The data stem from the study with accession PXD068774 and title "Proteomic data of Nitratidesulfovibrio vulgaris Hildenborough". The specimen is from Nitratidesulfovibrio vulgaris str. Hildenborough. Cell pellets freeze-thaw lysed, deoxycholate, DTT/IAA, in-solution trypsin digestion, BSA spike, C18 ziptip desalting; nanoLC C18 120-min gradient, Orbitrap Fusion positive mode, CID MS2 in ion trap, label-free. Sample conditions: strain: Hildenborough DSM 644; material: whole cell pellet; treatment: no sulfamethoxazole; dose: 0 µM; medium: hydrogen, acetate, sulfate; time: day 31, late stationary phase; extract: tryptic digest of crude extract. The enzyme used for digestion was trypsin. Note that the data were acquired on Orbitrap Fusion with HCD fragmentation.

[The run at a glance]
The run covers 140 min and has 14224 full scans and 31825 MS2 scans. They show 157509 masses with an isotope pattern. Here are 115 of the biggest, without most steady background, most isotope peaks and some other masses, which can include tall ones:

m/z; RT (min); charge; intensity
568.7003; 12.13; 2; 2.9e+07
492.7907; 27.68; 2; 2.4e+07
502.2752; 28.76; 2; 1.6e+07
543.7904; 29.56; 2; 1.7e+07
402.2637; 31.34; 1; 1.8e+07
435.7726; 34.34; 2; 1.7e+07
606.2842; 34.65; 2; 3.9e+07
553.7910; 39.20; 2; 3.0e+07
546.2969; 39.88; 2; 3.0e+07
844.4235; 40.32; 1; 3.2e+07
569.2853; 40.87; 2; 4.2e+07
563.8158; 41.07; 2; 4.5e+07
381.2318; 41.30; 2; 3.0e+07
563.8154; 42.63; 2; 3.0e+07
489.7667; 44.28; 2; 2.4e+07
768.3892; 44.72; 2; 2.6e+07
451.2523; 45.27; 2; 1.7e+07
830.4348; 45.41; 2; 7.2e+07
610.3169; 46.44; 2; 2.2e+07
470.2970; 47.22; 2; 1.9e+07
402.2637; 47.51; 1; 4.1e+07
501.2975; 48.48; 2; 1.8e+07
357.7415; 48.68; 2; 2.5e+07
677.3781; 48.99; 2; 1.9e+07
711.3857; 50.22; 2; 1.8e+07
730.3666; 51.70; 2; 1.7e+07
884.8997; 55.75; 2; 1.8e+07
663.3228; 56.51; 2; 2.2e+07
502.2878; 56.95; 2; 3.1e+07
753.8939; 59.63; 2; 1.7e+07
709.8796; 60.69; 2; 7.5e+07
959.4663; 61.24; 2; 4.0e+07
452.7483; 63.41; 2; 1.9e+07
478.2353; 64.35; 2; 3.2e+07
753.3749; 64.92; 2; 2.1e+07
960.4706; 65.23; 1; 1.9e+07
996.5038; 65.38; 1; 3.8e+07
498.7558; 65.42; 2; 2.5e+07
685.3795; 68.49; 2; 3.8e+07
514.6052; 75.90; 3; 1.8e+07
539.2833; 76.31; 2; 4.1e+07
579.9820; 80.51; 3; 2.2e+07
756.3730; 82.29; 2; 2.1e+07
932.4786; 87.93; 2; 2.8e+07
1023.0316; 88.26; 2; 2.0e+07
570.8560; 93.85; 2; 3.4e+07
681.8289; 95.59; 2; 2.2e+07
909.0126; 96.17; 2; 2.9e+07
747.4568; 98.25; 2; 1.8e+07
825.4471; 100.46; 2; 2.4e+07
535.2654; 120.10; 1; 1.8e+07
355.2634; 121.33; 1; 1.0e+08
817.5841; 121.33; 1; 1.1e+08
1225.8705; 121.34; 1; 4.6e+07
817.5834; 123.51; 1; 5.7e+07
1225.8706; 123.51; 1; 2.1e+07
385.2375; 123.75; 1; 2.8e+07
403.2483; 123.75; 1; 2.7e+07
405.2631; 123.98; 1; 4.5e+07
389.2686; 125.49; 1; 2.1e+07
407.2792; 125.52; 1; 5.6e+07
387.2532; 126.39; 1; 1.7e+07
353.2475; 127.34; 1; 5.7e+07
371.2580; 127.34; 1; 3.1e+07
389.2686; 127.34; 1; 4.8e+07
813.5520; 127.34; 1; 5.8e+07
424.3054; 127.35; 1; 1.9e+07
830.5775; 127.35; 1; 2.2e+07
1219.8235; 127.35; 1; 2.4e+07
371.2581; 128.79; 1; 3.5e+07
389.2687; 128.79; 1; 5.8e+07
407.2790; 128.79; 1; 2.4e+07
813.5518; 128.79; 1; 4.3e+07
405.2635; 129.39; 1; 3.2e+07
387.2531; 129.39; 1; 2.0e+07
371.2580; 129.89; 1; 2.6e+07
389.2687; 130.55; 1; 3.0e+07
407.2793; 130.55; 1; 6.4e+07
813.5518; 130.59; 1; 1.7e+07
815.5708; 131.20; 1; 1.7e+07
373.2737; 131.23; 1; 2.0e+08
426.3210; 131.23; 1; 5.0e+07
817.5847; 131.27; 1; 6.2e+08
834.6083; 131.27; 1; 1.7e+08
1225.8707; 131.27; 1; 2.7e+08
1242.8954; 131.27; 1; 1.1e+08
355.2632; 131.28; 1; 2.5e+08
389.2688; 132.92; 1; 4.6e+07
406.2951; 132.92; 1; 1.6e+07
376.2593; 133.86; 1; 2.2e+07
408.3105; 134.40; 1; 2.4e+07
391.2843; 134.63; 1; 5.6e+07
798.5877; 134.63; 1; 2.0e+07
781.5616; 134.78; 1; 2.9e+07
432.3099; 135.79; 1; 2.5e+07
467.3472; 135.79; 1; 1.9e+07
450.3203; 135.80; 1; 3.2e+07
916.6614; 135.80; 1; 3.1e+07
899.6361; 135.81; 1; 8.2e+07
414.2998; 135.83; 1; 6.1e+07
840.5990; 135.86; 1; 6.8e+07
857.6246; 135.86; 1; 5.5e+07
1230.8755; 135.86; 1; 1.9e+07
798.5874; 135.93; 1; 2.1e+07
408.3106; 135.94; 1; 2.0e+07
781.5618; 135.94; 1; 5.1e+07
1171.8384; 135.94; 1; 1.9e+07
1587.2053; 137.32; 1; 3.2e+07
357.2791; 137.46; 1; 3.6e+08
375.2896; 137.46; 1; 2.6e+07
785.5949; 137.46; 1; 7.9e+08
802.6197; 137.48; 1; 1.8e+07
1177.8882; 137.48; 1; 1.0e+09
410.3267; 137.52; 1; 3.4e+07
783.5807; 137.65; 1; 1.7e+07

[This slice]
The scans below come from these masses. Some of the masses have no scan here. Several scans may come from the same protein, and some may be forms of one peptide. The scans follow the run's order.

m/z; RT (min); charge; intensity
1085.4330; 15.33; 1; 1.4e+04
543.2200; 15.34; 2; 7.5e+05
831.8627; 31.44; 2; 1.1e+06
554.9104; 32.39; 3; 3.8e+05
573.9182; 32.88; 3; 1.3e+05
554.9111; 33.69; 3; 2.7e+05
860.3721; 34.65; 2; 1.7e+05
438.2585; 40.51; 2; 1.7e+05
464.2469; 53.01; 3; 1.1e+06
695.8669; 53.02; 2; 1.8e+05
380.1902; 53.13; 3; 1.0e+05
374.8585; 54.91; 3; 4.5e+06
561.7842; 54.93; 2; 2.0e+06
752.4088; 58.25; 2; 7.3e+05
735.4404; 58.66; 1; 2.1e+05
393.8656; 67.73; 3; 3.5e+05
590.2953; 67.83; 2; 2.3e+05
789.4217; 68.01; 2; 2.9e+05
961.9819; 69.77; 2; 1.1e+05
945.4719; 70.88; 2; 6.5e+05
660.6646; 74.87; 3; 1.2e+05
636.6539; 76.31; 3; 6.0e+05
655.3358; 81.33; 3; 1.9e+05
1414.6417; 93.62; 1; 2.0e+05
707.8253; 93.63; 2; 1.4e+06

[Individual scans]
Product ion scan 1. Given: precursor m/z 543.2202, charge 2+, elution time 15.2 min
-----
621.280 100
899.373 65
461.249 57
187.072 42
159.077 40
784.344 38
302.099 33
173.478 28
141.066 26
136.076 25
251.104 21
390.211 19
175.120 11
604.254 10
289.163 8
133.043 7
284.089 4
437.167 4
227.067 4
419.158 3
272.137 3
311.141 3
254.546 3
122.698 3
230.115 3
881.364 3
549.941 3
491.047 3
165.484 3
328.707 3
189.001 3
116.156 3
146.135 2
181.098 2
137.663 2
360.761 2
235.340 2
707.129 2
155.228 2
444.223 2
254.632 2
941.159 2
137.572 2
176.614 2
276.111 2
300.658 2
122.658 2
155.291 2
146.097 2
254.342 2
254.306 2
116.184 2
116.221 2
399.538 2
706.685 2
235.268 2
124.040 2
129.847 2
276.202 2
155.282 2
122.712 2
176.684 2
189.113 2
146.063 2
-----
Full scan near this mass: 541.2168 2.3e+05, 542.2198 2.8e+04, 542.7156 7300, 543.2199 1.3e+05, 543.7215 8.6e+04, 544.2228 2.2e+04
Assigned peaks: y1+ +R (175.120) | y2+ +N (289.163) | y3+ +T (390.211) | y4+ +A (461.249) | y5+ +C[Carbamidomethyl] (621.280) | y5++ (311.141) | y6+ +Y (784.344) | y7+ +D (899.373) | b2+ +GE (187.072) | b3+ +D (302.099) | y2-NH3+ (272.137) | y4-NH3+ (444.223) | y5-NH3+ (604.254) | y7-H2O+ (881.364) | b3-H2O+ (284.089) | a2+ (159.077) | Imm-C(cam) (133.043) | Imm-Y (136.076)
Peptide call: GEDYC[Carbamidomethyl]ATNR, probability 99%
Protein: Adenylyl-sulphate reductase, alpha subunit (aprA, Q72DT2)

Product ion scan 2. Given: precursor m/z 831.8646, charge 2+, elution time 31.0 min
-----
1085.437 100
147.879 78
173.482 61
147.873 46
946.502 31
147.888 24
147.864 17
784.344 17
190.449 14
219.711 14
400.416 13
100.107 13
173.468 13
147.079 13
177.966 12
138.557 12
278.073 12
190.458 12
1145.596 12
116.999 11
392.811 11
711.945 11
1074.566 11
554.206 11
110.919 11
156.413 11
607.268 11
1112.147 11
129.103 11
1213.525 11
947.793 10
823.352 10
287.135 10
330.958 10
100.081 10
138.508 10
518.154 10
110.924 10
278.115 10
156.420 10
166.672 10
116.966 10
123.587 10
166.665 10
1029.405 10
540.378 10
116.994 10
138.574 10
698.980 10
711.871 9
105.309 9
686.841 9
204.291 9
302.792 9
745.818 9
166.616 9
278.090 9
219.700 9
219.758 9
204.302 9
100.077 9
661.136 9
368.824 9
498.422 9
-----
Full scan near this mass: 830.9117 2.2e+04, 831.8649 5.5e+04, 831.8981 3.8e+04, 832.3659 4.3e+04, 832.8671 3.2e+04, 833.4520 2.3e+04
Assigned peaks: y6+ (784.344) | y9+ +GED (1085.437) | y10+ +K (1213.525) | y10++ (607.268) | y12++ +NY (745.818) | b3+ +ATN (287.135) | precursor-NH3++ (823.352)
Peptide call: ATNYKGEDYC[Carbamidomethyl]ATNR, probability 90%
Protein: Adenylyl-sulphate reductase, alpha subunit (aprA, Q72DT2)

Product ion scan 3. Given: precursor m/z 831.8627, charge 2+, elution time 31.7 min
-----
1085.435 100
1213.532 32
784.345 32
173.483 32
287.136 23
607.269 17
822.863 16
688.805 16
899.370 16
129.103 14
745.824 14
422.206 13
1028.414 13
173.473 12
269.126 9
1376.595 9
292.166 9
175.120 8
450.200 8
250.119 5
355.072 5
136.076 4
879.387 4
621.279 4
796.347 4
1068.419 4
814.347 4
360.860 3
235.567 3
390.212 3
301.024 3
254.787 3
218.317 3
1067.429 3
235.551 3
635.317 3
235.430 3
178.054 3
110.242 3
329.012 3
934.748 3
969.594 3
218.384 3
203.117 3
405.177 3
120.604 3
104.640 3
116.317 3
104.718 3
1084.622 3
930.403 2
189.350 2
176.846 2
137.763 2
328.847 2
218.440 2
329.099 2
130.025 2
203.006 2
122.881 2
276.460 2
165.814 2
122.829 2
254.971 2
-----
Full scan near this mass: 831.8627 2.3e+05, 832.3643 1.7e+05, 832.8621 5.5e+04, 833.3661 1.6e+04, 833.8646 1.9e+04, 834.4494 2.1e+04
Same precursor as scan 2. Recurring here: that scan's b3+, y6+, y9+, y10+, y10++ and y12++.
Assigned peaks: y1+ +R (175.120) | y3+ +TN (390.212) | y5+ +C[Carbamidomethyl]A (621.279) | y6+ +Y (784.345) | y7+ +D (899.370) | y8+ +E (1028.414) | y9+ +G (1085.435) | y10+ +K (1213.532) | y10++ (607.269) | y11+ +Y (1376.595) | y11++ (688.805) | y12++ +N (745.824) | y13++ +T (796.347) | b3+ +ATN (287.136) | b4+ +Y (450.200) | b6+ +KG (635.317) | b8+ +ED (879.387) | y9-H2O+ (1067.429) | y9-NH3+ (1068.419) | b3-H2O+ (269.126) | a4+ (422.206) | precursor-H2O++ (822.863) | int(YK) (292.166) | Imm-Y (136.076)
Peptide call: ATNYKGEDYC[Carbamidomethyl]ATNR, probability 99%
Protein: Adenylyl-sulphate reductase, alpha subunit (aprA, Q72DT2)

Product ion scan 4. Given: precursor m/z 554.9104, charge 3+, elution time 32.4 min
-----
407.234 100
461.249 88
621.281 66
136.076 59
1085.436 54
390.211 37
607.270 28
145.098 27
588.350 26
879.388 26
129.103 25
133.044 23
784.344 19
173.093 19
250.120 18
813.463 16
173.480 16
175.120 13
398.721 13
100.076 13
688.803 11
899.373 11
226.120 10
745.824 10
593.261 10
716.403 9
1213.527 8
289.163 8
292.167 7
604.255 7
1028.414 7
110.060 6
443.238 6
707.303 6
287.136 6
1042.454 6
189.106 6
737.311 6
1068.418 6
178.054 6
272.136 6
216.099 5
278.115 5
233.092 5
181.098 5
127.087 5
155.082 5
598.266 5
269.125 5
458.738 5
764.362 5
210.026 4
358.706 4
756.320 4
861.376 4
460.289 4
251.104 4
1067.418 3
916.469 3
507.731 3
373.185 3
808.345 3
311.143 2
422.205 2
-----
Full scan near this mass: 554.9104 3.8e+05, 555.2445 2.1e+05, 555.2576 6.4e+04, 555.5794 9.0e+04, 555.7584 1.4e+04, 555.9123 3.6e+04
Same neutral mass as scan 3, in a different charge state. The peaks in common include that scan's y6+, y7+, y8+, y9+, y10+, y10++, y11++ and y12++.
Assigned peaks: y1+ +R (175.120) | y2+ +N (289.163) | y3+ +T (390.211) | y4+ +A (461.249) | y5+ +C[Carbamidomethyl] (621.281) | y5++ (311.143) | y6+ +Y (784.344) | y7+ +D (899.373) | y8+ +E (1028.414) | y9+ +G (1085.436) | y10+ +K (1213.527) | y10++ (607.270) | y11++ +Y (688.803) | y12++ +N (745.824) | b2+ +AT (173.093) | b3+ +N (287.136) | b7+ (764.362) | b8+ +D (879.388) | b9+ +Y (1042.454) | y2-NH3+ (272.136) | y3-NH3+ (373.185) | y4-H2O+ (443.238) | y5-NH3+ (604.255) | y9-H2O+ (1067.418) | y9-NH3+ (1068.418) | y10-H2O++ (598.266) | y12-NH3++ (737.311) | b2-H2O+ (155.082) | b3-H2O+ (269.125) | b8-H2O+ (861.376) | a2+ (145.098) | int(TN) (216.099) | int(NY-CO) (250.120) | int(NY) (278.115) | int(YK) (292.167) | Imm-C(cam) (133.044) | Imm-Y (136.076)
Peptide call: ATNYKGEDYC[Carbamidomethyl]ATNR, probability 99%
Protein: Adenylyl-sulphate reductase, alpha subunit (aprA, Q72DT2)

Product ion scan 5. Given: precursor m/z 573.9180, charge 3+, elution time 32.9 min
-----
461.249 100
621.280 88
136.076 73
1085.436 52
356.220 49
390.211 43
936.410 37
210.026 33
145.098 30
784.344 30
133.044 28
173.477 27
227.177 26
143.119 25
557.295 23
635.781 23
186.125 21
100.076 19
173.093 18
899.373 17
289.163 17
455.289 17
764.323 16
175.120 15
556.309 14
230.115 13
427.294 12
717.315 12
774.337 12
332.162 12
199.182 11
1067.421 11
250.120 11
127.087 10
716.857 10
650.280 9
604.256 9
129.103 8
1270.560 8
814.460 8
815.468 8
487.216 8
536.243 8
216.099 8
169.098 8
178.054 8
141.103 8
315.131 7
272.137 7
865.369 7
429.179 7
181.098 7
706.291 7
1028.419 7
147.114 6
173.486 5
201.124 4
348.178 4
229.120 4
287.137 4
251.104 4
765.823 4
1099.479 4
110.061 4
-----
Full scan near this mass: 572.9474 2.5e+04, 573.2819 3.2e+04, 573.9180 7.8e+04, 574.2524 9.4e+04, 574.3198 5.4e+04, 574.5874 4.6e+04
Relative to scan 2, this peptide measures about 57.02 Da heavier. Recurring here: scan 2's b3+, y6+ and y9+. Shifted by that mass, divided by the ion's charge: scan 2's y10+ to 1270.560, y10++ to 635.781, y12++ to 774.337.
Assigned peaks: y1+ +R (175.120) | y2+ +N (289.163) | y3+ +T (390.211) | y4+ +A (461.249) | y5+ +C[Carbamidomethyl] (621.280) | y6+ +Y (784.344) | y7+ +D (899.373) | y8+ +E (1028.419) | y9+ +G (1085.436) | y10+ +K[Carbamidomethyl] (1270.560) | y10++ (635.781) | y11++ +Y (717.315) | y12++ +N (774.337) | b2+ +AT (173.093) | b3+ +N (287.137) | b8+ (936.410) | b9+ +Y (1099.479) | y2-NH3+ (272.137) | y5-NH3+ (604.256) | y9-H2O+ (1067.421) | y12-NH3++ (765.823) | b13-H2O++ (764.323) | a2+ (145.098) | int(TN) (216.099) | int(K[Carbamidomethyl]GED) (487.216) | Imm-C(cam) (133.044) | Imm-Y (136.076)
Peptide call: ATNYK[Carbamidomethyl]GEDYC[Carbamidomethyl]ATNR, probability 90%
Protein: Adenylyl-sulphate reductase, alpha subunit (aprA, Q72DT2)

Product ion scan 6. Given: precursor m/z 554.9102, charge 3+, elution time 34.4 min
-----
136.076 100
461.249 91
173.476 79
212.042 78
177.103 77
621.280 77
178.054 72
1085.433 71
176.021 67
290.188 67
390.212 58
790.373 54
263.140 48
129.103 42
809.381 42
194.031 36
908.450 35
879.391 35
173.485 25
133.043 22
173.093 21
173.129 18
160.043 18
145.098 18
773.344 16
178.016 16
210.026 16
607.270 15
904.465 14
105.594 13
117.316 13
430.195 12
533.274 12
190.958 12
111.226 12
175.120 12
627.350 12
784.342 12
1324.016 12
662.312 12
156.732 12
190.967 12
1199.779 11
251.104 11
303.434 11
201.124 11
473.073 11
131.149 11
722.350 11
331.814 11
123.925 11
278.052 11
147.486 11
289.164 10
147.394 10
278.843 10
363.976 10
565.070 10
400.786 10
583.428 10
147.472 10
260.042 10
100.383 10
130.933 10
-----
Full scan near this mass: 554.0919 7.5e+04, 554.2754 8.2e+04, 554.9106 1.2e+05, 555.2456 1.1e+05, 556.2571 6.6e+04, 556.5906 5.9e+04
The same precursor as scan 4, but 2 min later. Shared peaks include that scan's y1+, y2+, y3+, y4+, y5+, y6+, y9+ and y10++.
Assigned peaks: y1+ +R (175.120) | y2+ +N (289.164) | y3+ +T (390.212) | y4+ +A (461.249) | y5+ +C[Carbamidomethyl] (621.280) | y6+ +Y (784.342) | y9+ +GED (1085.433) | y10++ +K (607.270) | b2+ +AT (173.093) | b8+ (879.391) | a2+ (145.098) | int(KGED) (430.195) | Imm-C(cam) (133.043) | Imm-Y (136.076)
Peptide call: ATNYKGEDYC[Carbamidomethyl]ATNR, probability 99%
Protein: Adenylyl-sulphate reductase, alpha subunit (aprA, Q72DT2)

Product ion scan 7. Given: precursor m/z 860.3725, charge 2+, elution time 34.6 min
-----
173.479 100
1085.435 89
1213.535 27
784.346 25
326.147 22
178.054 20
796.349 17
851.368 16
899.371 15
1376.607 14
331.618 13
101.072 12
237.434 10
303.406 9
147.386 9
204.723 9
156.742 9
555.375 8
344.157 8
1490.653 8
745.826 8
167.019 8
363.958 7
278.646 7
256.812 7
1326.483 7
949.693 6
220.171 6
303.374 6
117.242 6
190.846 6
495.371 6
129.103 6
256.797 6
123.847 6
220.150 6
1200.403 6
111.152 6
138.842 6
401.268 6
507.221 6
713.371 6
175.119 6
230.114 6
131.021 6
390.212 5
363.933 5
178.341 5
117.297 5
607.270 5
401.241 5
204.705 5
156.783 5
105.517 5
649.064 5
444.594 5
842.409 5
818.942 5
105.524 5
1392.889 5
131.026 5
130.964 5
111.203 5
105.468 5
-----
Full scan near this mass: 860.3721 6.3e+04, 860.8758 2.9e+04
Same neutral mass as scan 5, in a different charge state, but 2 min later. A modification may sit on another residue here, which would move the fragments between the two sites. The peaks in common include scan 5's y1+, y3+, y6+, y7+ and y9+.
Assigned peaks: y1+ +R (175.119) | y3+ +TN (390.212) | y6+ +YC[Carbamidomethyl]A (784.346) | y7+ +D (899.371) | y9+ +GE (1085.435) | y10+ +K (1213.535) | y10++ (607.270) | y11+ +Y (1376.607) | y12+ +N (1490.653) | y12++ (745.826) | y13++ +T (796.349) | b2+ +[Carbamidomethyl]-AT (230.114) | b3+ +N (344.157) | b4+ +Y (507.221) | b3-H2O+ (326.147) | a1+ (101.072) | precursor-H2O++ (851.368)
Peptide call: [Carbamidomethyl]-ATNYKGEDYC[Carbamidomethyl]ATNR, probability 85%
Protein: Adenylyl-sulphate reductase, alpha subunit (aprA, Q72DT2)

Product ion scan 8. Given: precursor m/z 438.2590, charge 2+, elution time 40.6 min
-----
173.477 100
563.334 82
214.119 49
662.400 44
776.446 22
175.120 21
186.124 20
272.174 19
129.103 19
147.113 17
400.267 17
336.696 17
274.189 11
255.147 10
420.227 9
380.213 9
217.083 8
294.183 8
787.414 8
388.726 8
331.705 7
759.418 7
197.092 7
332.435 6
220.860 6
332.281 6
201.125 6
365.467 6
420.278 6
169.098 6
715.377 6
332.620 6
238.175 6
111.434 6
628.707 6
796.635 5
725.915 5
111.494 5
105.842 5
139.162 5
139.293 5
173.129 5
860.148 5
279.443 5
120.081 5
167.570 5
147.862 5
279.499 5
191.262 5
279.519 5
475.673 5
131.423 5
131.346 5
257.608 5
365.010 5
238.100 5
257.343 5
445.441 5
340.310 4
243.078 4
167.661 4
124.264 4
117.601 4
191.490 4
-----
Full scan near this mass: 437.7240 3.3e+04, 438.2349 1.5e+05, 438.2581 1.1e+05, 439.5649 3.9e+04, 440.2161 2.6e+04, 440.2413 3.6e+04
Assigned peaks: y1+ +R (175.120) | y2+ +P (272.174) | y3+ +K (400.267) | y4+ +Y (563.334) | y5+ +V (662.400) | y5++ (331.705) | y6+ +N (776.446) | y6++ (388.726) | b2+ +VN (214.119) | y2-NH3+ (255.147) | y6-NH3+ (759.418) | y6-NH3++ (380.213) | b2-NH3+ (197.092) | a2+ (186.124)
Peptide call: VNVYKPR, probability 99%
Protein: Adenylyl-sulphate reductase, alpha subunit (aprA, Q72DT2)

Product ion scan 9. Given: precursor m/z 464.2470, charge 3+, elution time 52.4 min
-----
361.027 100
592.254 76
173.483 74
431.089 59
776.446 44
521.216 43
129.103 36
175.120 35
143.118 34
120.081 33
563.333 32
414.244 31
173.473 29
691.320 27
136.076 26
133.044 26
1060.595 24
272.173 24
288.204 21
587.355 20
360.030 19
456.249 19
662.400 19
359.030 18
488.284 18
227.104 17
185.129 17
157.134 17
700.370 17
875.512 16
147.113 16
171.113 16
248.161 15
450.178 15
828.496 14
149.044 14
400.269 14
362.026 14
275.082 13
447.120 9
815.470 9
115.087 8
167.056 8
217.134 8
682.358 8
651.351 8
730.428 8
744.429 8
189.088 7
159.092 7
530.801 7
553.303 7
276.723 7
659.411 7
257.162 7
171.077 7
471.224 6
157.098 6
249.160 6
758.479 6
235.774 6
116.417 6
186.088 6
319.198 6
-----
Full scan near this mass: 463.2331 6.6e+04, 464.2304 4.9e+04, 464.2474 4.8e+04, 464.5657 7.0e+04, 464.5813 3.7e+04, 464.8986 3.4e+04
Against scan 8, the neutral mass is about 515.22 Da heavier. Shared peaks include that scan's y1+, y2+, y3+, y4+, y5+ and y6+.
Assigned peaks: y1+ +R (175.120) | y2+ +P (272.173) | y3+ +K (400.269) | y4+ +Y (563.333) | y5+ +V (662.400) | y6+ +N (776.446) | y7+ +V (875.512) | y10+ +GGA (1060.595) | y10++ (530.801) | b2+ +VA (171.113) | a2+ (143.118) | int(GGA) (186.088) | int(C[Carbamidomethyl]GG) (275.082) | Imm-C(cam) (133.044) | Imm-Y (136.076)
Peptide call: VAC[Carbamidomethyl]GGAVNVYKPR, probability 99%
Protein: Adenylyl-sulphate reductase, alpha subunit (aprA, Q72DT2)

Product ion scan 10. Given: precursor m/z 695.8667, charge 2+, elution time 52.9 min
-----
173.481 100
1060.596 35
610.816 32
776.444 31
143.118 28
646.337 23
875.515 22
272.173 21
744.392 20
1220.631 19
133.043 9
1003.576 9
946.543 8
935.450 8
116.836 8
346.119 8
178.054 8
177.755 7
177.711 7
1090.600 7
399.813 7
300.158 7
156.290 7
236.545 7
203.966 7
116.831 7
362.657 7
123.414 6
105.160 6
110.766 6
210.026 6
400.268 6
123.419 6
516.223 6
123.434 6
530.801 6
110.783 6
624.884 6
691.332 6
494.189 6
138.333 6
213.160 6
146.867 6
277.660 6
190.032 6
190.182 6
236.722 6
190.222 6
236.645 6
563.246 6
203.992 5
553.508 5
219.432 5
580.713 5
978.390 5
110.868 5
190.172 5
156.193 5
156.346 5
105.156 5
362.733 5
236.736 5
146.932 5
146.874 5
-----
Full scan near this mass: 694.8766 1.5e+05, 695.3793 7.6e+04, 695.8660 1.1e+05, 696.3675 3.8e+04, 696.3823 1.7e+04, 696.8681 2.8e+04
The same neutral mass as scan 9, in a different charge state and at about the same time. Shared peaks include that scan's y2+, y3+, y6+, y7+, y10+ and y10++.
Assigned peaks: y2+ +PR (272.173) | y3+ +K (400.268) | y6+ +NVY (776.444) | y7+ +V (875.515) | y8+ +A (946.543) | y9+ +G (1003.576) | y10+ +G (1060.596) | y10++ (530.801) | y11+ +C[Carbamidomethyl] (1220.631) | y11++ (610.816) | y12++ +A (646.337) | b6+ (516.223) | a2+ (143.118) | int(AC[Carbamidomethyl]GG) (346.119) | Imm-C(cam) (133.043)
Peptide call: VAC[Carbamidomethyl]GGAVNVYKPR, probability 99%
Protein: Adenylyl-sulphate reductase, alpha subunit (aprA, Q72DT2)

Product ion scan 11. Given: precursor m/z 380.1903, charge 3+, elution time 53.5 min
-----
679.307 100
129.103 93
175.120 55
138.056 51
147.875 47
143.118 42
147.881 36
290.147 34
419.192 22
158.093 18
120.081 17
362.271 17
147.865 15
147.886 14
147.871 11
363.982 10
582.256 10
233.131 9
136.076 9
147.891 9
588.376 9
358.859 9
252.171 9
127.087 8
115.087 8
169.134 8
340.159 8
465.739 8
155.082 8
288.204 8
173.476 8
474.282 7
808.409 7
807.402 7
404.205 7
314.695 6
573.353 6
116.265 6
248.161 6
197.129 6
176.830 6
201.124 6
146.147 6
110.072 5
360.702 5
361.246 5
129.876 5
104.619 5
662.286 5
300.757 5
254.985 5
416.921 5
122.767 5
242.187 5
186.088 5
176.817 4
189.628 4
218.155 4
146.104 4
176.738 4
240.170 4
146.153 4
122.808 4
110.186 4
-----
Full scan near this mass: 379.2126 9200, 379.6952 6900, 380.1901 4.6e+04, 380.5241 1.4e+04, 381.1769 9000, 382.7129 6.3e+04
Assigned peaks: y1+ +R (175.120) | y2+ +D (290.147) | y3+ +E (419.192) | y4+ +Y (582.256) | y5+ +P (679.307) | y5++ (340.159) | y6+ +K (807.402) | y6++ (404.205) | y1-NH3+ (158.093) | y5-NH3+ (662.286) | b2-CH4SO+ (155.082) | precursor-CH4SO+++ (358.859) | Imm-Y (136.076)
Peptide call: AM[Oxidation]LKPYEDR, probability 99%
Protein: Adenylyl-sulphate reductase, alpha subunit (aprA, Q72DT2)

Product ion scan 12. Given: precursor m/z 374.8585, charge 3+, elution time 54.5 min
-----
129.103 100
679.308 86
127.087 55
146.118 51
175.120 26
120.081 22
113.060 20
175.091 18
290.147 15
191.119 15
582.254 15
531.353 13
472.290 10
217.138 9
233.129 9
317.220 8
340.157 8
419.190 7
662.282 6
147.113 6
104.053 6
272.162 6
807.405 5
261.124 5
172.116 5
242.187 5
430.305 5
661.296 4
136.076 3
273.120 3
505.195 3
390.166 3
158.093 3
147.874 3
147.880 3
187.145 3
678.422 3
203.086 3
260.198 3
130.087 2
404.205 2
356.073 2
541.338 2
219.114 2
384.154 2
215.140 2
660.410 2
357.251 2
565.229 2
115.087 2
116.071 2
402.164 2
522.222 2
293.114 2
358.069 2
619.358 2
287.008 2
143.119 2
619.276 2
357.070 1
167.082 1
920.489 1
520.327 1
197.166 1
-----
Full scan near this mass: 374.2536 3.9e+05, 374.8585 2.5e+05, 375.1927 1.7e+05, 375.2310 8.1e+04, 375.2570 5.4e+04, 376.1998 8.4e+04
Against scan 11, this peptide measures about 16.00 Da lighter. Shared peaks include that scan's y1+, y2+, y3+, y4+, y5+, y5++, y6+ and y6++.
Assigned peaks: y1+ +R (175.120) | y2+ +D (290.147) | y3+ +E (419.190) | y4+ +Y (582.254) | y5+ +P (679.308) | y5++ (340.157) | y6+ +K (807.405) | y6++ (404.205) | y7+ +L (920.489) | b2+ +AM (203.086) | y1-NH3+ (158.093) | y2-NH3+ (273.120) | y3-NH3+ (402.164) | y4-NH3+ (565.229) | y5-H2O+ (661.296) | y5-NH3+ (662.282) | a2+ (175.091) | int(PYE) (390.166) | int(PYED) (505.195) | Imm-M (104.053) | Imm-Y (136.076)
Peptide call: AMLKPYEDR, probability 99%
Protein: Adenylyl-sulphate reductase, alpha subunit (aprA, Q72DT2)

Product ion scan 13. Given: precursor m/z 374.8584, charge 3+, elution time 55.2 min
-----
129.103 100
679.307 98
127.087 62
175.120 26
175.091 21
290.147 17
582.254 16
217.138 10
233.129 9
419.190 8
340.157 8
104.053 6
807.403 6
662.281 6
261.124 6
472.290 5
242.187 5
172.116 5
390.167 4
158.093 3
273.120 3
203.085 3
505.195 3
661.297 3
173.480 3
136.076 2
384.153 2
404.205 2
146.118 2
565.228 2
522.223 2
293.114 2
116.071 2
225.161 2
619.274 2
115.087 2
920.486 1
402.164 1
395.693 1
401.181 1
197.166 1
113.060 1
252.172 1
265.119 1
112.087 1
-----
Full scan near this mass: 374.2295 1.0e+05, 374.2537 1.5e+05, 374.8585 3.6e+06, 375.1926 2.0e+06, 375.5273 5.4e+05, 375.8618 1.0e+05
The same precursor as scan 12. Recurring here: scan 12's y2+, y3+, y4+, y5+, y5++, y6+, y6++ and y7+.
Assigned peaks: y1+ +R (175.120) | y2+ +D (290.147) | y3+ +E (419.190) | y4+ +Y (582.254) | y5+ +P (679.307) | y5++ (340.157) | y6+ +K (807.403) | y6++ (404.205) | y7+ +L (920.486) | b2+ +AM (203.085) | y1-NH3+ (158.093) | y2-NH3+ (273.120) | y3-H2O+ (401.181) | y3-NH3+ (402.164) | y4-NH3+ (565.228) | y5-H2O+ (661.297) | y5-NH3+ (662.281) | y6-NH3++ (395.693) | a2+ (175.091) | int(PY-CO) (233.129) | int(LK) (242.187) | int(PY) (261.124) | int(YE-CO) (265.119) | int(YE) (293.114) | int(PYE) (390.167) | int(PYED) (505.195) | Imm-M (104.053) | Imm-R-NH3 (112.087) | Imm-Y (136.076)
Peptide call: AMLKPYEDR, probability 99%
Protein: Adenylyl-sulphate reductase, alpha subunit (aprA, Q72DT2)

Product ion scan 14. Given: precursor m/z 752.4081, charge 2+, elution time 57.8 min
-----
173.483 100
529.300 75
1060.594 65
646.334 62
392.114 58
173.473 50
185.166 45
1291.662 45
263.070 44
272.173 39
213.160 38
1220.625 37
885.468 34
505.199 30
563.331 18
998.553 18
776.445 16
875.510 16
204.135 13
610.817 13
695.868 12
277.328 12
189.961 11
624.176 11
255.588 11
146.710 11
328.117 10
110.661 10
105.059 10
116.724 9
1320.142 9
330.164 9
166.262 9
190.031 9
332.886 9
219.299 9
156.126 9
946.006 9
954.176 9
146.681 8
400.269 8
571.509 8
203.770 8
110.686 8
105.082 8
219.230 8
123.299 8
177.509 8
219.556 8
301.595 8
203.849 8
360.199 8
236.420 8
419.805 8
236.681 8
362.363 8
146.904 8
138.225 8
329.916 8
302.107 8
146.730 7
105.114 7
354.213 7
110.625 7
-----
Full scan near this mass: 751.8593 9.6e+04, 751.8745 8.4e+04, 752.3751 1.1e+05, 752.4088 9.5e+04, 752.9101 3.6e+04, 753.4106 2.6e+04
Relative to scan 9, the neutral mass is about 113.08 Da heavier. Shared peaks include scan 9's y2+, y3+, y4+, y6+, y7+ and y10+.
Assigned peaks: y2+ +PR (272.173) | y3+ +K (400.269) | y4+ +Y (563.331) | y6+ +NV (776.445) | y7+ +V (875.510) | y10+ +GGA (1060.594) | y11+ +C[Carbamidomethyl] (1220.625) | y11++ (610.817) | y12+ +A (1291.662) | y12++ (646.334) | y13++ +V (695.868) | b2+ +LV (213.160) | a2+ (185.166)
Peptide call: LVAC[Carbamidomethyl]GGAVNVYKPR, probability 99%
Protein: Adenylyl-sulphate reductase, alpha subunit (aprA, Q72DT2)

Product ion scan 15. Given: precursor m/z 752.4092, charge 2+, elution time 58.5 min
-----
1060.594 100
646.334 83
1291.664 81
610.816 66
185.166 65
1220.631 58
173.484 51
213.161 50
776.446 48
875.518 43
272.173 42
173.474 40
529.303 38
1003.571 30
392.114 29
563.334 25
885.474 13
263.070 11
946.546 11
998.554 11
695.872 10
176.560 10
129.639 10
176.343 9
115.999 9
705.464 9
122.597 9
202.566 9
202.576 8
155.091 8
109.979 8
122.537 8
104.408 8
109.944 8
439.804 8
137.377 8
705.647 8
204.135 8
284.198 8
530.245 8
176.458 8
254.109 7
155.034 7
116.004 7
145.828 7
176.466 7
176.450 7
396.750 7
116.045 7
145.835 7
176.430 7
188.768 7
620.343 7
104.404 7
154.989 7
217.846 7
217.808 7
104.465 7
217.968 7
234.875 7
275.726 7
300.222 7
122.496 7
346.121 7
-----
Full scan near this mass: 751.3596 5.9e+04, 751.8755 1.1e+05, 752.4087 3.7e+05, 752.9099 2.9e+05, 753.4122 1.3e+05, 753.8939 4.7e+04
The same precursor as scan 14. The peaks in common include scan 14's y6+, y7+, y10+, y11+, y11++, y12+, y12++ and y13++.
Assigned peaks: y2+ +PR (272.173) | y4+ +YK (563.334) | y6+ +NV (776.446) | y7+ +V (875.518) | y8+ +A (946.546) | y9+ +G (1003.571) | y10+ +G (1060.594) | y11+ +C[Carbamidomethyl] (1220.631) | y11++ (610.816) | y12+ +A (1291.664) | y12++ (646.334) | y13++ +V (695.872) | b2+ +LV (213.161) | b3+ +A (284.198) | a2+ (185.166) | int(AC[Carbamidomethyl]GG) (346.121)
Peptide call: LVAC[Carbamidomethyl]GGAVNVYKPR, probability 99%
Protein: Adenylyl-sulphate reductase, alpha subunit (aprA, Q72DT2)

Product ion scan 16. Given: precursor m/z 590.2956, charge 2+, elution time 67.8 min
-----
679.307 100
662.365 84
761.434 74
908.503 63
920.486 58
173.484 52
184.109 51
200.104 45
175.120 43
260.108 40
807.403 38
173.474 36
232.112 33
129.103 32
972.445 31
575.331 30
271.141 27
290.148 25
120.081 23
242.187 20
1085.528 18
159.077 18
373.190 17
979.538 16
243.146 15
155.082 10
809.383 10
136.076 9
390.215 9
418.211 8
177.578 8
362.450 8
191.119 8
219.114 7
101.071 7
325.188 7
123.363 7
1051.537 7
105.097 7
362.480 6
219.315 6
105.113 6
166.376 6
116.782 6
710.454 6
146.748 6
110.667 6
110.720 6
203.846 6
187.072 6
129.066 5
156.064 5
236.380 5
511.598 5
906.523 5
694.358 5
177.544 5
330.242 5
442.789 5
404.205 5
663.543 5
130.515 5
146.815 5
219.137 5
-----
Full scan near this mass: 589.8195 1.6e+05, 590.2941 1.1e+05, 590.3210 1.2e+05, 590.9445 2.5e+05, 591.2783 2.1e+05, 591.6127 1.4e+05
Relative to scan 12, this peptide measures about 57.02 Da heavier. The peaks in common include scan 12's y1+, y2+, y5+, y6+, y6++ and y7+. Moved by the same mass: that scan's b2+ to 260.108.
Assigned peaks: y1+ +R (175.120) | y2+ +D (290.148) | y5+ +PYE (679.307) | y6+ +K (807.403) | y6++ (404.205) | y7+ +L (920.486) | y8+ +M (1051.537) | b1+ +[Carbamidomethyl]-A (129.066) | b2+ +M (260.108) | b3+ +L (373.190) | a1+ (101.071) | a2+ (232.112) | Imm-Y (136.076)
Peptide call: [Carbamidomethyl]-AMLKPYEDR, probability 85%
Protein: Adenylyl-sulphate reductase, alpha subunit (aprA, Q72DT2)

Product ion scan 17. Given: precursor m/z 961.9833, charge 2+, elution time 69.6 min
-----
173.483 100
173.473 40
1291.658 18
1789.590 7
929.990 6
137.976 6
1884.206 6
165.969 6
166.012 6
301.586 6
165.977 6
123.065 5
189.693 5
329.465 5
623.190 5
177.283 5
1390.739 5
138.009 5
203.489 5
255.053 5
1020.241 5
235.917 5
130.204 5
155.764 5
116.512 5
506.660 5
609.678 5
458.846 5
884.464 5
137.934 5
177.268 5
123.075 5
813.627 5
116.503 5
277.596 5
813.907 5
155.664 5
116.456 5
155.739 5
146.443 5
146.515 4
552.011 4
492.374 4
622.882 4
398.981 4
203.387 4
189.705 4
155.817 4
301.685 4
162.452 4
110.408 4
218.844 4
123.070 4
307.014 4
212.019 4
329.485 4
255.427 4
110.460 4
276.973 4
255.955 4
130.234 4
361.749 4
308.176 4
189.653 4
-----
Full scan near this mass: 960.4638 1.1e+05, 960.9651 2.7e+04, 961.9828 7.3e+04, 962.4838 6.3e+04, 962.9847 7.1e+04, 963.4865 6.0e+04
Assigned peaks: y12+ (1291.658) | y13+ +V (1390.739)
Peptide call: SNAM[Oxidation]LVAC[Carbamidomethyl]GGAVNVYKPR, probability 60%
Protein: Adenylyl-sulphate reductase, alpha subunit (aprA, Q72DT2), if the peptide is right

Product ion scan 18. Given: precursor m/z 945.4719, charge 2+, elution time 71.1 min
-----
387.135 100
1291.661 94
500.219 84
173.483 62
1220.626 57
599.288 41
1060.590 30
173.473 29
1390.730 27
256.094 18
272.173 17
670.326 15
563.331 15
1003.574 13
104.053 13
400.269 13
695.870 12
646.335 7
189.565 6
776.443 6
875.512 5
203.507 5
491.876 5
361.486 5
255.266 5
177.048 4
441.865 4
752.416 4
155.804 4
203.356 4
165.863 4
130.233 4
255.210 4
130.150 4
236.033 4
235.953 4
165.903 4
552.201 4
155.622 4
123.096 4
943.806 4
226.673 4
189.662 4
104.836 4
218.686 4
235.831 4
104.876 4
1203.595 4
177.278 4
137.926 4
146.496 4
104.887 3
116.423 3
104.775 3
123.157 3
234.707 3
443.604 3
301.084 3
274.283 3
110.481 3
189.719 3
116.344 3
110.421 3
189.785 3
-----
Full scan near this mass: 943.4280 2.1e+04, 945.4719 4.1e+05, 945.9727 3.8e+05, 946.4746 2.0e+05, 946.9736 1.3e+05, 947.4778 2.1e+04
Relative to scan 15, this peptide measures about 386.13 Da heavier. Recurring here: scan 15's y6+, y7+, y9+, y10+, y11+, y12+, y12++ and y13++. Shifted by that mass: scan 15's b2+ to 599.288 (b6+ here), b3+ to 670.326 (b7+ here).
Assigned peaks: y2+ +PR (272.173) | y3+ +K (400.269) | y4+ +Y (563.331) | y6+ +NV (776.443) | y7+ +V (875.512) | y9+ +GA (1003.574) | y10+ +G (1060.590) | y11+ +C[Carbamidomethyl] (1220.626) | y12+ +A (1291.661) | y12++ (646.335) | y13+ +V (1390.730) | y13++ (695.870) | y14++ +L (752.416) | b3+ +SN[Ammonia-loss]A (256.094) | b4+ +M (387.135) | b5+ +L (500.219) | b6+ +V (599.288) | b7+ +A (670.326) | y11-NH3+ (1203.595) | Imm-M (104.053)
Peptide call: SN[Ammonia-loss]AMLVAC[Carbamidomethyl]GGAVNVYKPR, probability 70%
Protein: Adenylyl-sulphate reductase, alpha subunit (aprA, Q72DT2), if the peptide is right

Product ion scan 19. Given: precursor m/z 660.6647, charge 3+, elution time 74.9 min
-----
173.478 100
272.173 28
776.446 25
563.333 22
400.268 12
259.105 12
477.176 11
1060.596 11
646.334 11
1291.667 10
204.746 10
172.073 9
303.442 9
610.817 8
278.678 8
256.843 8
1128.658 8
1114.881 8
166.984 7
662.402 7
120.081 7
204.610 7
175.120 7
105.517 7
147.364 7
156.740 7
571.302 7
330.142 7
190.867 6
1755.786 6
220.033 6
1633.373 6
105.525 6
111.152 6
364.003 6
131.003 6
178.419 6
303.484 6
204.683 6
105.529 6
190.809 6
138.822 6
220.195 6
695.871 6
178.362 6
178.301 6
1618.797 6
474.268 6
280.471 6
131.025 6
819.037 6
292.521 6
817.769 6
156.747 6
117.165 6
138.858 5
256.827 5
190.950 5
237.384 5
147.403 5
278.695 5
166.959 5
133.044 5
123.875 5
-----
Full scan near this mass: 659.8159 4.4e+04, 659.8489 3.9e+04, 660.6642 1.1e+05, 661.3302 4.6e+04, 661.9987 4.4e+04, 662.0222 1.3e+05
Relative to scan 15, the neutral mass is about 476.17 Da heavier. Shared peaks include that scan's y2+, y4+, y6+, y10+, y11++, y12+, y12++ and y13++.
Assigned peaks: y1+ +R (175.120) | y2+ +P (272.173) | y3+ +K (400.268) | y4+ +Y (563.333) | y5+ +V (662.402) | y6+ +N (776.446) | y10+ (1060.596) | y11++ +C[Carbamidomethyl] (610.817) | y12+ +A (1291.667) | y12++ (646.334) | y13++ +V (695.871) | b2+ +[Carbamidomethyl]-SN (259.105) | b3+ +A (330.142) | b4+ +M[Oxidation] (477.176) | Imm-C(cam) (133.044)
Peptide call: [Carbamidomethyl]-SNAM[Oxidation]LVAC[Carbamidomethyl]GGAVNVYKPR, probability 70%
Protein: Adenylyl-sulphate reductase, alpha subunit (aprA, Q72DT2), if the peptide is right

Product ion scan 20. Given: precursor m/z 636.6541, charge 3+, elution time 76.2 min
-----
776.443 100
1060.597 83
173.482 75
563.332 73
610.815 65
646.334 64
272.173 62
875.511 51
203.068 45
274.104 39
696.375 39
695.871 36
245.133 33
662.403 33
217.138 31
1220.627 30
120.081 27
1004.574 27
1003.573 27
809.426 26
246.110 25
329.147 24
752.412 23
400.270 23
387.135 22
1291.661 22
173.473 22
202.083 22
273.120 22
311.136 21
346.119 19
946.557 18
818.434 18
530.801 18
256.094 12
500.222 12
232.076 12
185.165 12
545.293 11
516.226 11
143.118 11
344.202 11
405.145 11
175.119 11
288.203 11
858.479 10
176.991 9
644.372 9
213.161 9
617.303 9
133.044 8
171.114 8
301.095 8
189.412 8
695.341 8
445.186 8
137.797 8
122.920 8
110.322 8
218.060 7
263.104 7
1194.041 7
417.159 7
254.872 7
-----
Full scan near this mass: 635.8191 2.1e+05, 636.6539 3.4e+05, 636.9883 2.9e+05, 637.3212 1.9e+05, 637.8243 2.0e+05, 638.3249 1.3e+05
Compared with scan 15, this peptide measures about 404.14 Da heavier. Recurring here: that scan's y8+, y9+, y10+, y11+, y11++, y12+, y12++ and y13++. Shifted by that mass: that scan's b2+ to 617.303 (b6+ here).
Assigned peaks: y1+ +R (175.119) | y2+ +P (272.173) | y3+ +K (400.270) | y4+ +Y (563.332) | y5+ +V (662.403) | y6+ +N (776.443) | y7+ +V (875.511) | y8+ +A (946.557) | y9+ +G (1003.573) | y10+ +G (1060.597) | y10++ (530.801) | y11+ +C[Carbamidomethyl] (1220.627) | y11++ (610.815) | y12+ +A (1291.661) | y12++ (646.334) | y13++ +V (695.871) | y14++ +L (752.412) | b2+ +SN[Deamidated] (203.068) | b3+ +A (274.104) | b4+ +M (405.145) | b6+ +LV (617.303) | y7-NH3+ (858.479) | y15-NH3++ (809.426) | b3-H2O+ (256.094) | b4-H2O+ (387.135) | b5-H2O+ (500.222) | a3+ (246.110) | int(VA-CO) (143.118) | int(VA) (171.114) | int(LV-CO) (185.165) | int(LV) (213.161) | int(ML-CO) (217.138) | int(C[Carbamidomethyl]G) (218.060) | int(AC[Carbamidomethyl]) (232.076) | int(ML) (245.133) | int(MLV) (344.202) | int(AC[Carbamidomethyl]GG) (346.119) | Imm-C(cam) (133.044) | y13++ iso1 (696.375) | y9+ iso1 (1004.574)
Peptide call: SN[Deamidated]AMLVAC[Carbamidomethyl]GGAVNVYKPR, probability 95%
Protein: Adenylyl-sulphate reductase, alpha subunit (aprA, Q72DT2)

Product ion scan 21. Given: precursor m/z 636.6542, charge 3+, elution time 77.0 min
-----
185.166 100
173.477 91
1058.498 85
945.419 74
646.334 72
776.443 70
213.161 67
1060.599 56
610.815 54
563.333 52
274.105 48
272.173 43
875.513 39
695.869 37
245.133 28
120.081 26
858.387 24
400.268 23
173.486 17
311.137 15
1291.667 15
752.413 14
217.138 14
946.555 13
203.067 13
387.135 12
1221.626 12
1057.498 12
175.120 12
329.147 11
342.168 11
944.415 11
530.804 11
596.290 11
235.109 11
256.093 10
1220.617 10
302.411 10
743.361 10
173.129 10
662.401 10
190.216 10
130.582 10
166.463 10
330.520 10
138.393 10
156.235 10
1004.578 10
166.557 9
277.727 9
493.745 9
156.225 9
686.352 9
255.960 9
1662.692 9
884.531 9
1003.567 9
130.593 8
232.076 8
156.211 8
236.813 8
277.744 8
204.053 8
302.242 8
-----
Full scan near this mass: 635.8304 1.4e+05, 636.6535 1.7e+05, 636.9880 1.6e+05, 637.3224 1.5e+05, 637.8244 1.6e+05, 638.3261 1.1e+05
The same precursor as scan 20. Shared peaks include scan 20's y10+, y10++, y11+, y11++, y12+, y12++, y13++ and y14++.
Assigned peaks: y1+ +R (175.120) | y2+ +P (272.173) | y3+ +K (400.268) | y4+ +Y (563.333) | y5+ +V (662.401) | y6+ +N (776.443) | y7+ +V (875.513) | y8+ +A (946.555) | y9+ +G (1003.567) | y10+ +G (1060.599) | y10++ (530.804) | y11+ +C[Carbamidomethyl] (1220.617) | y11++ (610.815) | y12+ +A (1291.667) | y12++ (646.334) | y13++ +V (695.869) | y14++ +L (752.413) | b2+ +SN[Deamidated] (203.067) | b3+ +A (274.105) | b3-H2O+ (256.093) | b4-H2O+ (387.135) | int(LV-CO) (185.166) | int(LV) (213.161) | int(ML-CO) (217.138) | int(AC[Carbamidomethyl]) (232.076) | int(ML) (245.133) | y9+ iso1 (1004.578) | y11+ iso1 (1221.626)
Peptide call: SN[Deamidated]AMLVAC[Carbamidomethyl]GGAVNVYKPR, probability 98%
Protein: Adenylyl-sulphate reductase, alpha subunit (aprA, Q72DT2)

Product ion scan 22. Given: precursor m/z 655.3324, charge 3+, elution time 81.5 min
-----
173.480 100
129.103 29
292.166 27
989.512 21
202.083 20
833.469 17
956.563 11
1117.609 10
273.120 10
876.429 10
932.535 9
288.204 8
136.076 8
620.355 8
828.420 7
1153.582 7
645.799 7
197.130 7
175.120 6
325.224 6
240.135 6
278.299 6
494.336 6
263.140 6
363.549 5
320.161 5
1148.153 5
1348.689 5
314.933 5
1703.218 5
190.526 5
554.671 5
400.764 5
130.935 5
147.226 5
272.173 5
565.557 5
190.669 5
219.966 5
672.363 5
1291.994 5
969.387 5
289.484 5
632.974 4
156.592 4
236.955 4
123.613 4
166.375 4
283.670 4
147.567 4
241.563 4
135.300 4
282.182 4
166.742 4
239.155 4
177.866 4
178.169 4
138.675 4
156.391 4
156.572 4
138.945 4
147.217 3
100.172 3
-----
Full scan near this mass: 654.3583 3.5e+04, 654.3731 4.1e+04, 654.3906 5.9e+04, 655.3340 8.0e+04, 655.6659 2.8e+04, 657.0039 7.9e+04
Assigned peaks: y1+ +R (175.120) | y2+ +P (272.173) | y4+ +YK[Carbamidomethyl] (620.355) | y6+ +NV (833.469) | y7+ +V (932.535) | y10+ +GGA (1117.609) | y12+ +AC[Carbamidomethyl] (1348.689) | b2+ +SN (202.083) | b3+ +A (273.120) | Imm-Y (136.076)
Peptide call: SNAMLVAC[Carbamidomethyl]GGAVNVYK[Carbamidomethyl]PR, probability 75%
Protein: Adenylyl-sulphate reductase, alpha subunit (aprA, Q72DT2), if the peptide is right

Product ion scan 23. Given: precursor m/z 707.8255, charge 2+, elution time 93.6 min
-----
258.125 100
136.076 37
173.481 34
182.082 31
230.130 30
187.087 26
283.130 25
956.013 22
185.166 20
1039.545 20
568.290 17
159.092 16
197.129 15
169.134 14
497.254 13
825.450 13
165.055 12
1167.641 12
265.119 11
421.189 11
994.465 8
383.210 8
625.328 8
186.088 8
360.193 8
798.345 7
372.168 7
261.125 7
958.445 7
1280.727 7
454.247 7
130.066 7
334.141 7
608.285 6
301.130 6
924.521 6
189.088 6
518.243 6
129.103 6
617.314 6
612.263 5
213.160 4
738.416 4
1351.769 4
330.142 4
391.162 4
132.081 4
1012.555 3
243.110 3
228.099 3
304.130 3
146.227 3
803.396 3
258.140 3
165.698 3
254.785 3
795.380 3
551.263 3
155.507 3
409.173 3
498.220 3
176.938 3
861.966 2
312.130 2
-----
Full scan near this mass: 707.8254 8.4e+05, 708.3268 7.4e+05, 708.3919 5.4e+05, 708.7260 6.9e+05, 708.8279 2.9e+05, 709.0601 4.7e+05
Assigned peaks: y1+ +Y (182.082) | y2+ +T (283.130) | y5+ +AGS (498.220) | y6+ +N (612.263) | y7+ +W (798.345) | y9+ +PV (994.465) | b2+ +AW (258.125) | b3+ +Y (421.189) | b4+ +P (518.243) | b5+ +V (617.314) | b6+ +W (803.396) | y2-H2O+ (265.119) | y4-H2O+ (409.173) | a2+ (230.130) | int(PV-CO) (169.134) | int(NA) (186.088) | int(ST) (189.088) | int(PV) (197.129) | int(NAG) (243.110) | int(YP) (261.125) | int(WN) (301.130) | int(NAGS) (330.142) | int(YPV) (360.193) | int(WNA) (372.168) | int(PVW) (383.210) | int(PVWN) (497.254) | int(PVWNA) (568.290) | Imm-Y (136.076) | Imm-W (159.092)
Peptide call: AWYPVWNAGSTY, probability 99%
Protein: Adenylyl-sulphate reductase, alpha subunit (aprA, Q72DT2)

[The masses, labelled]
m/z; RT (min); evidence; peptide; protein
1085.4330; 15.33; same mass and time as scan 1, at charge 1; GEDYC[Carbamidomethyl]ATNR; aprA
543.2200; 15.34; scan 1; GEDYC[Carbamidomethyl]ATNR; aprA
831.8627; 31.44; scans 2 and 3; ATNYKGEDYC[Carbamidomethyl]ATNR; aprA
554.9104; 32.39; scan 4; ATNYKGEDYC[Carbamidomethyl]ATNR; aprA
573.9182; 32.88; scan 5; ATNYK[Carbamidomethyl]GEDYC[Carbamidomethyl]ATNR; aprA
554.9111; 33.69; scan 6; ATNYKGEDYC[Carbamidomethyl]ATNR; aprA
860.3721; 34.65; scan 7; [Carbamidomethyl]-ATNYKGEDYC[Carbamidomethyl]ATNR; aprA
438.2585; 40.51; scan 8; VNVYKPR; aprA
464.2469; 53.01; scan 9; VAC[Carbamidomethyl]GGAVNVYKPR; aprA
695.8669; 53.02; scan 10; VAC[Carbamidomethyl]GGAVNVYKPR; aprA
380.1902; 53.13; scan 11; AM[Oxidation]LKPYEDR; aprA
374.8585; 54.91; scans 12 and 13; AMLKPYEDR; aprA
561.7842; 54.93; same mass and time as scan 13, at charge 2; AMLKPYEDR; aprA
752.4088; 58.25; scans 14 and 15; LVAC[Carbamidomethyl]GGAVNVYKPR; aprA
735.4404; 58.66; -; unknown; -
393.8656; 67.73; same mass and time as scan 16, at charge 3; [Carbamidomethyl]-AMLKPYEDR; aprA
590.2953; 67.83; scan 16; [Carbamidomethyl]-AMLKPYEDR; aprA
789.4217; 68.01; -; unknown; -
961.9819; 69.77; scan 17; SNAM[Oxidation]LVAC[Carbamidomethyl]GGAVNVYKPR (uncertain); aprA, if the peptide is right
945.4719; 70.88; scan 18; SN[Ammonia-loss]AMLVAC[Carbamidomethyl]GGAVNVYKPR (uncertain); aprA, if the peptide is right
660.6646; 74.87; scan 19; [Carbamidomethyl]-SNAM[Oxidation]LVAC[Carbamidomethyl]GGAVNVYKPR (uncertain); aprA, if the peptide is right
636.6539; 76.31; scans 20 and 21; SN[Deamidated]AMLVAC[Carbamidomethyl]GGAVNVYKPR; aprA
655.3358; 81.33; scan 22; SNAMLVAC[Carbamidomethyl]GGAVNVYK[Carbamidomethyl]PR (uncertain); aprA, if the peptide is right
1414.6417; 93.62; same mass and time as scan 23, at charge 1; AWYPVWNAGSTY; aprA
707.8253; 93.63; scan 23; AWYPVWNAGSTY; aprA

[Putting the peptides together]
- Scans 1, 2, 3, 4, 5, 6, 7, 8, 9, 10, 11, 12, 13, 14, 15, 16, 20, 21 and 23: 8 peptides of Adenylyl-sulphate reductase, alpha subunit (aprA, Q72DT2). These scans cover residues 224-241, 250-261 and 301-323 of its 664 residues. Scans 17, 18, 19 and 22 may belong here too.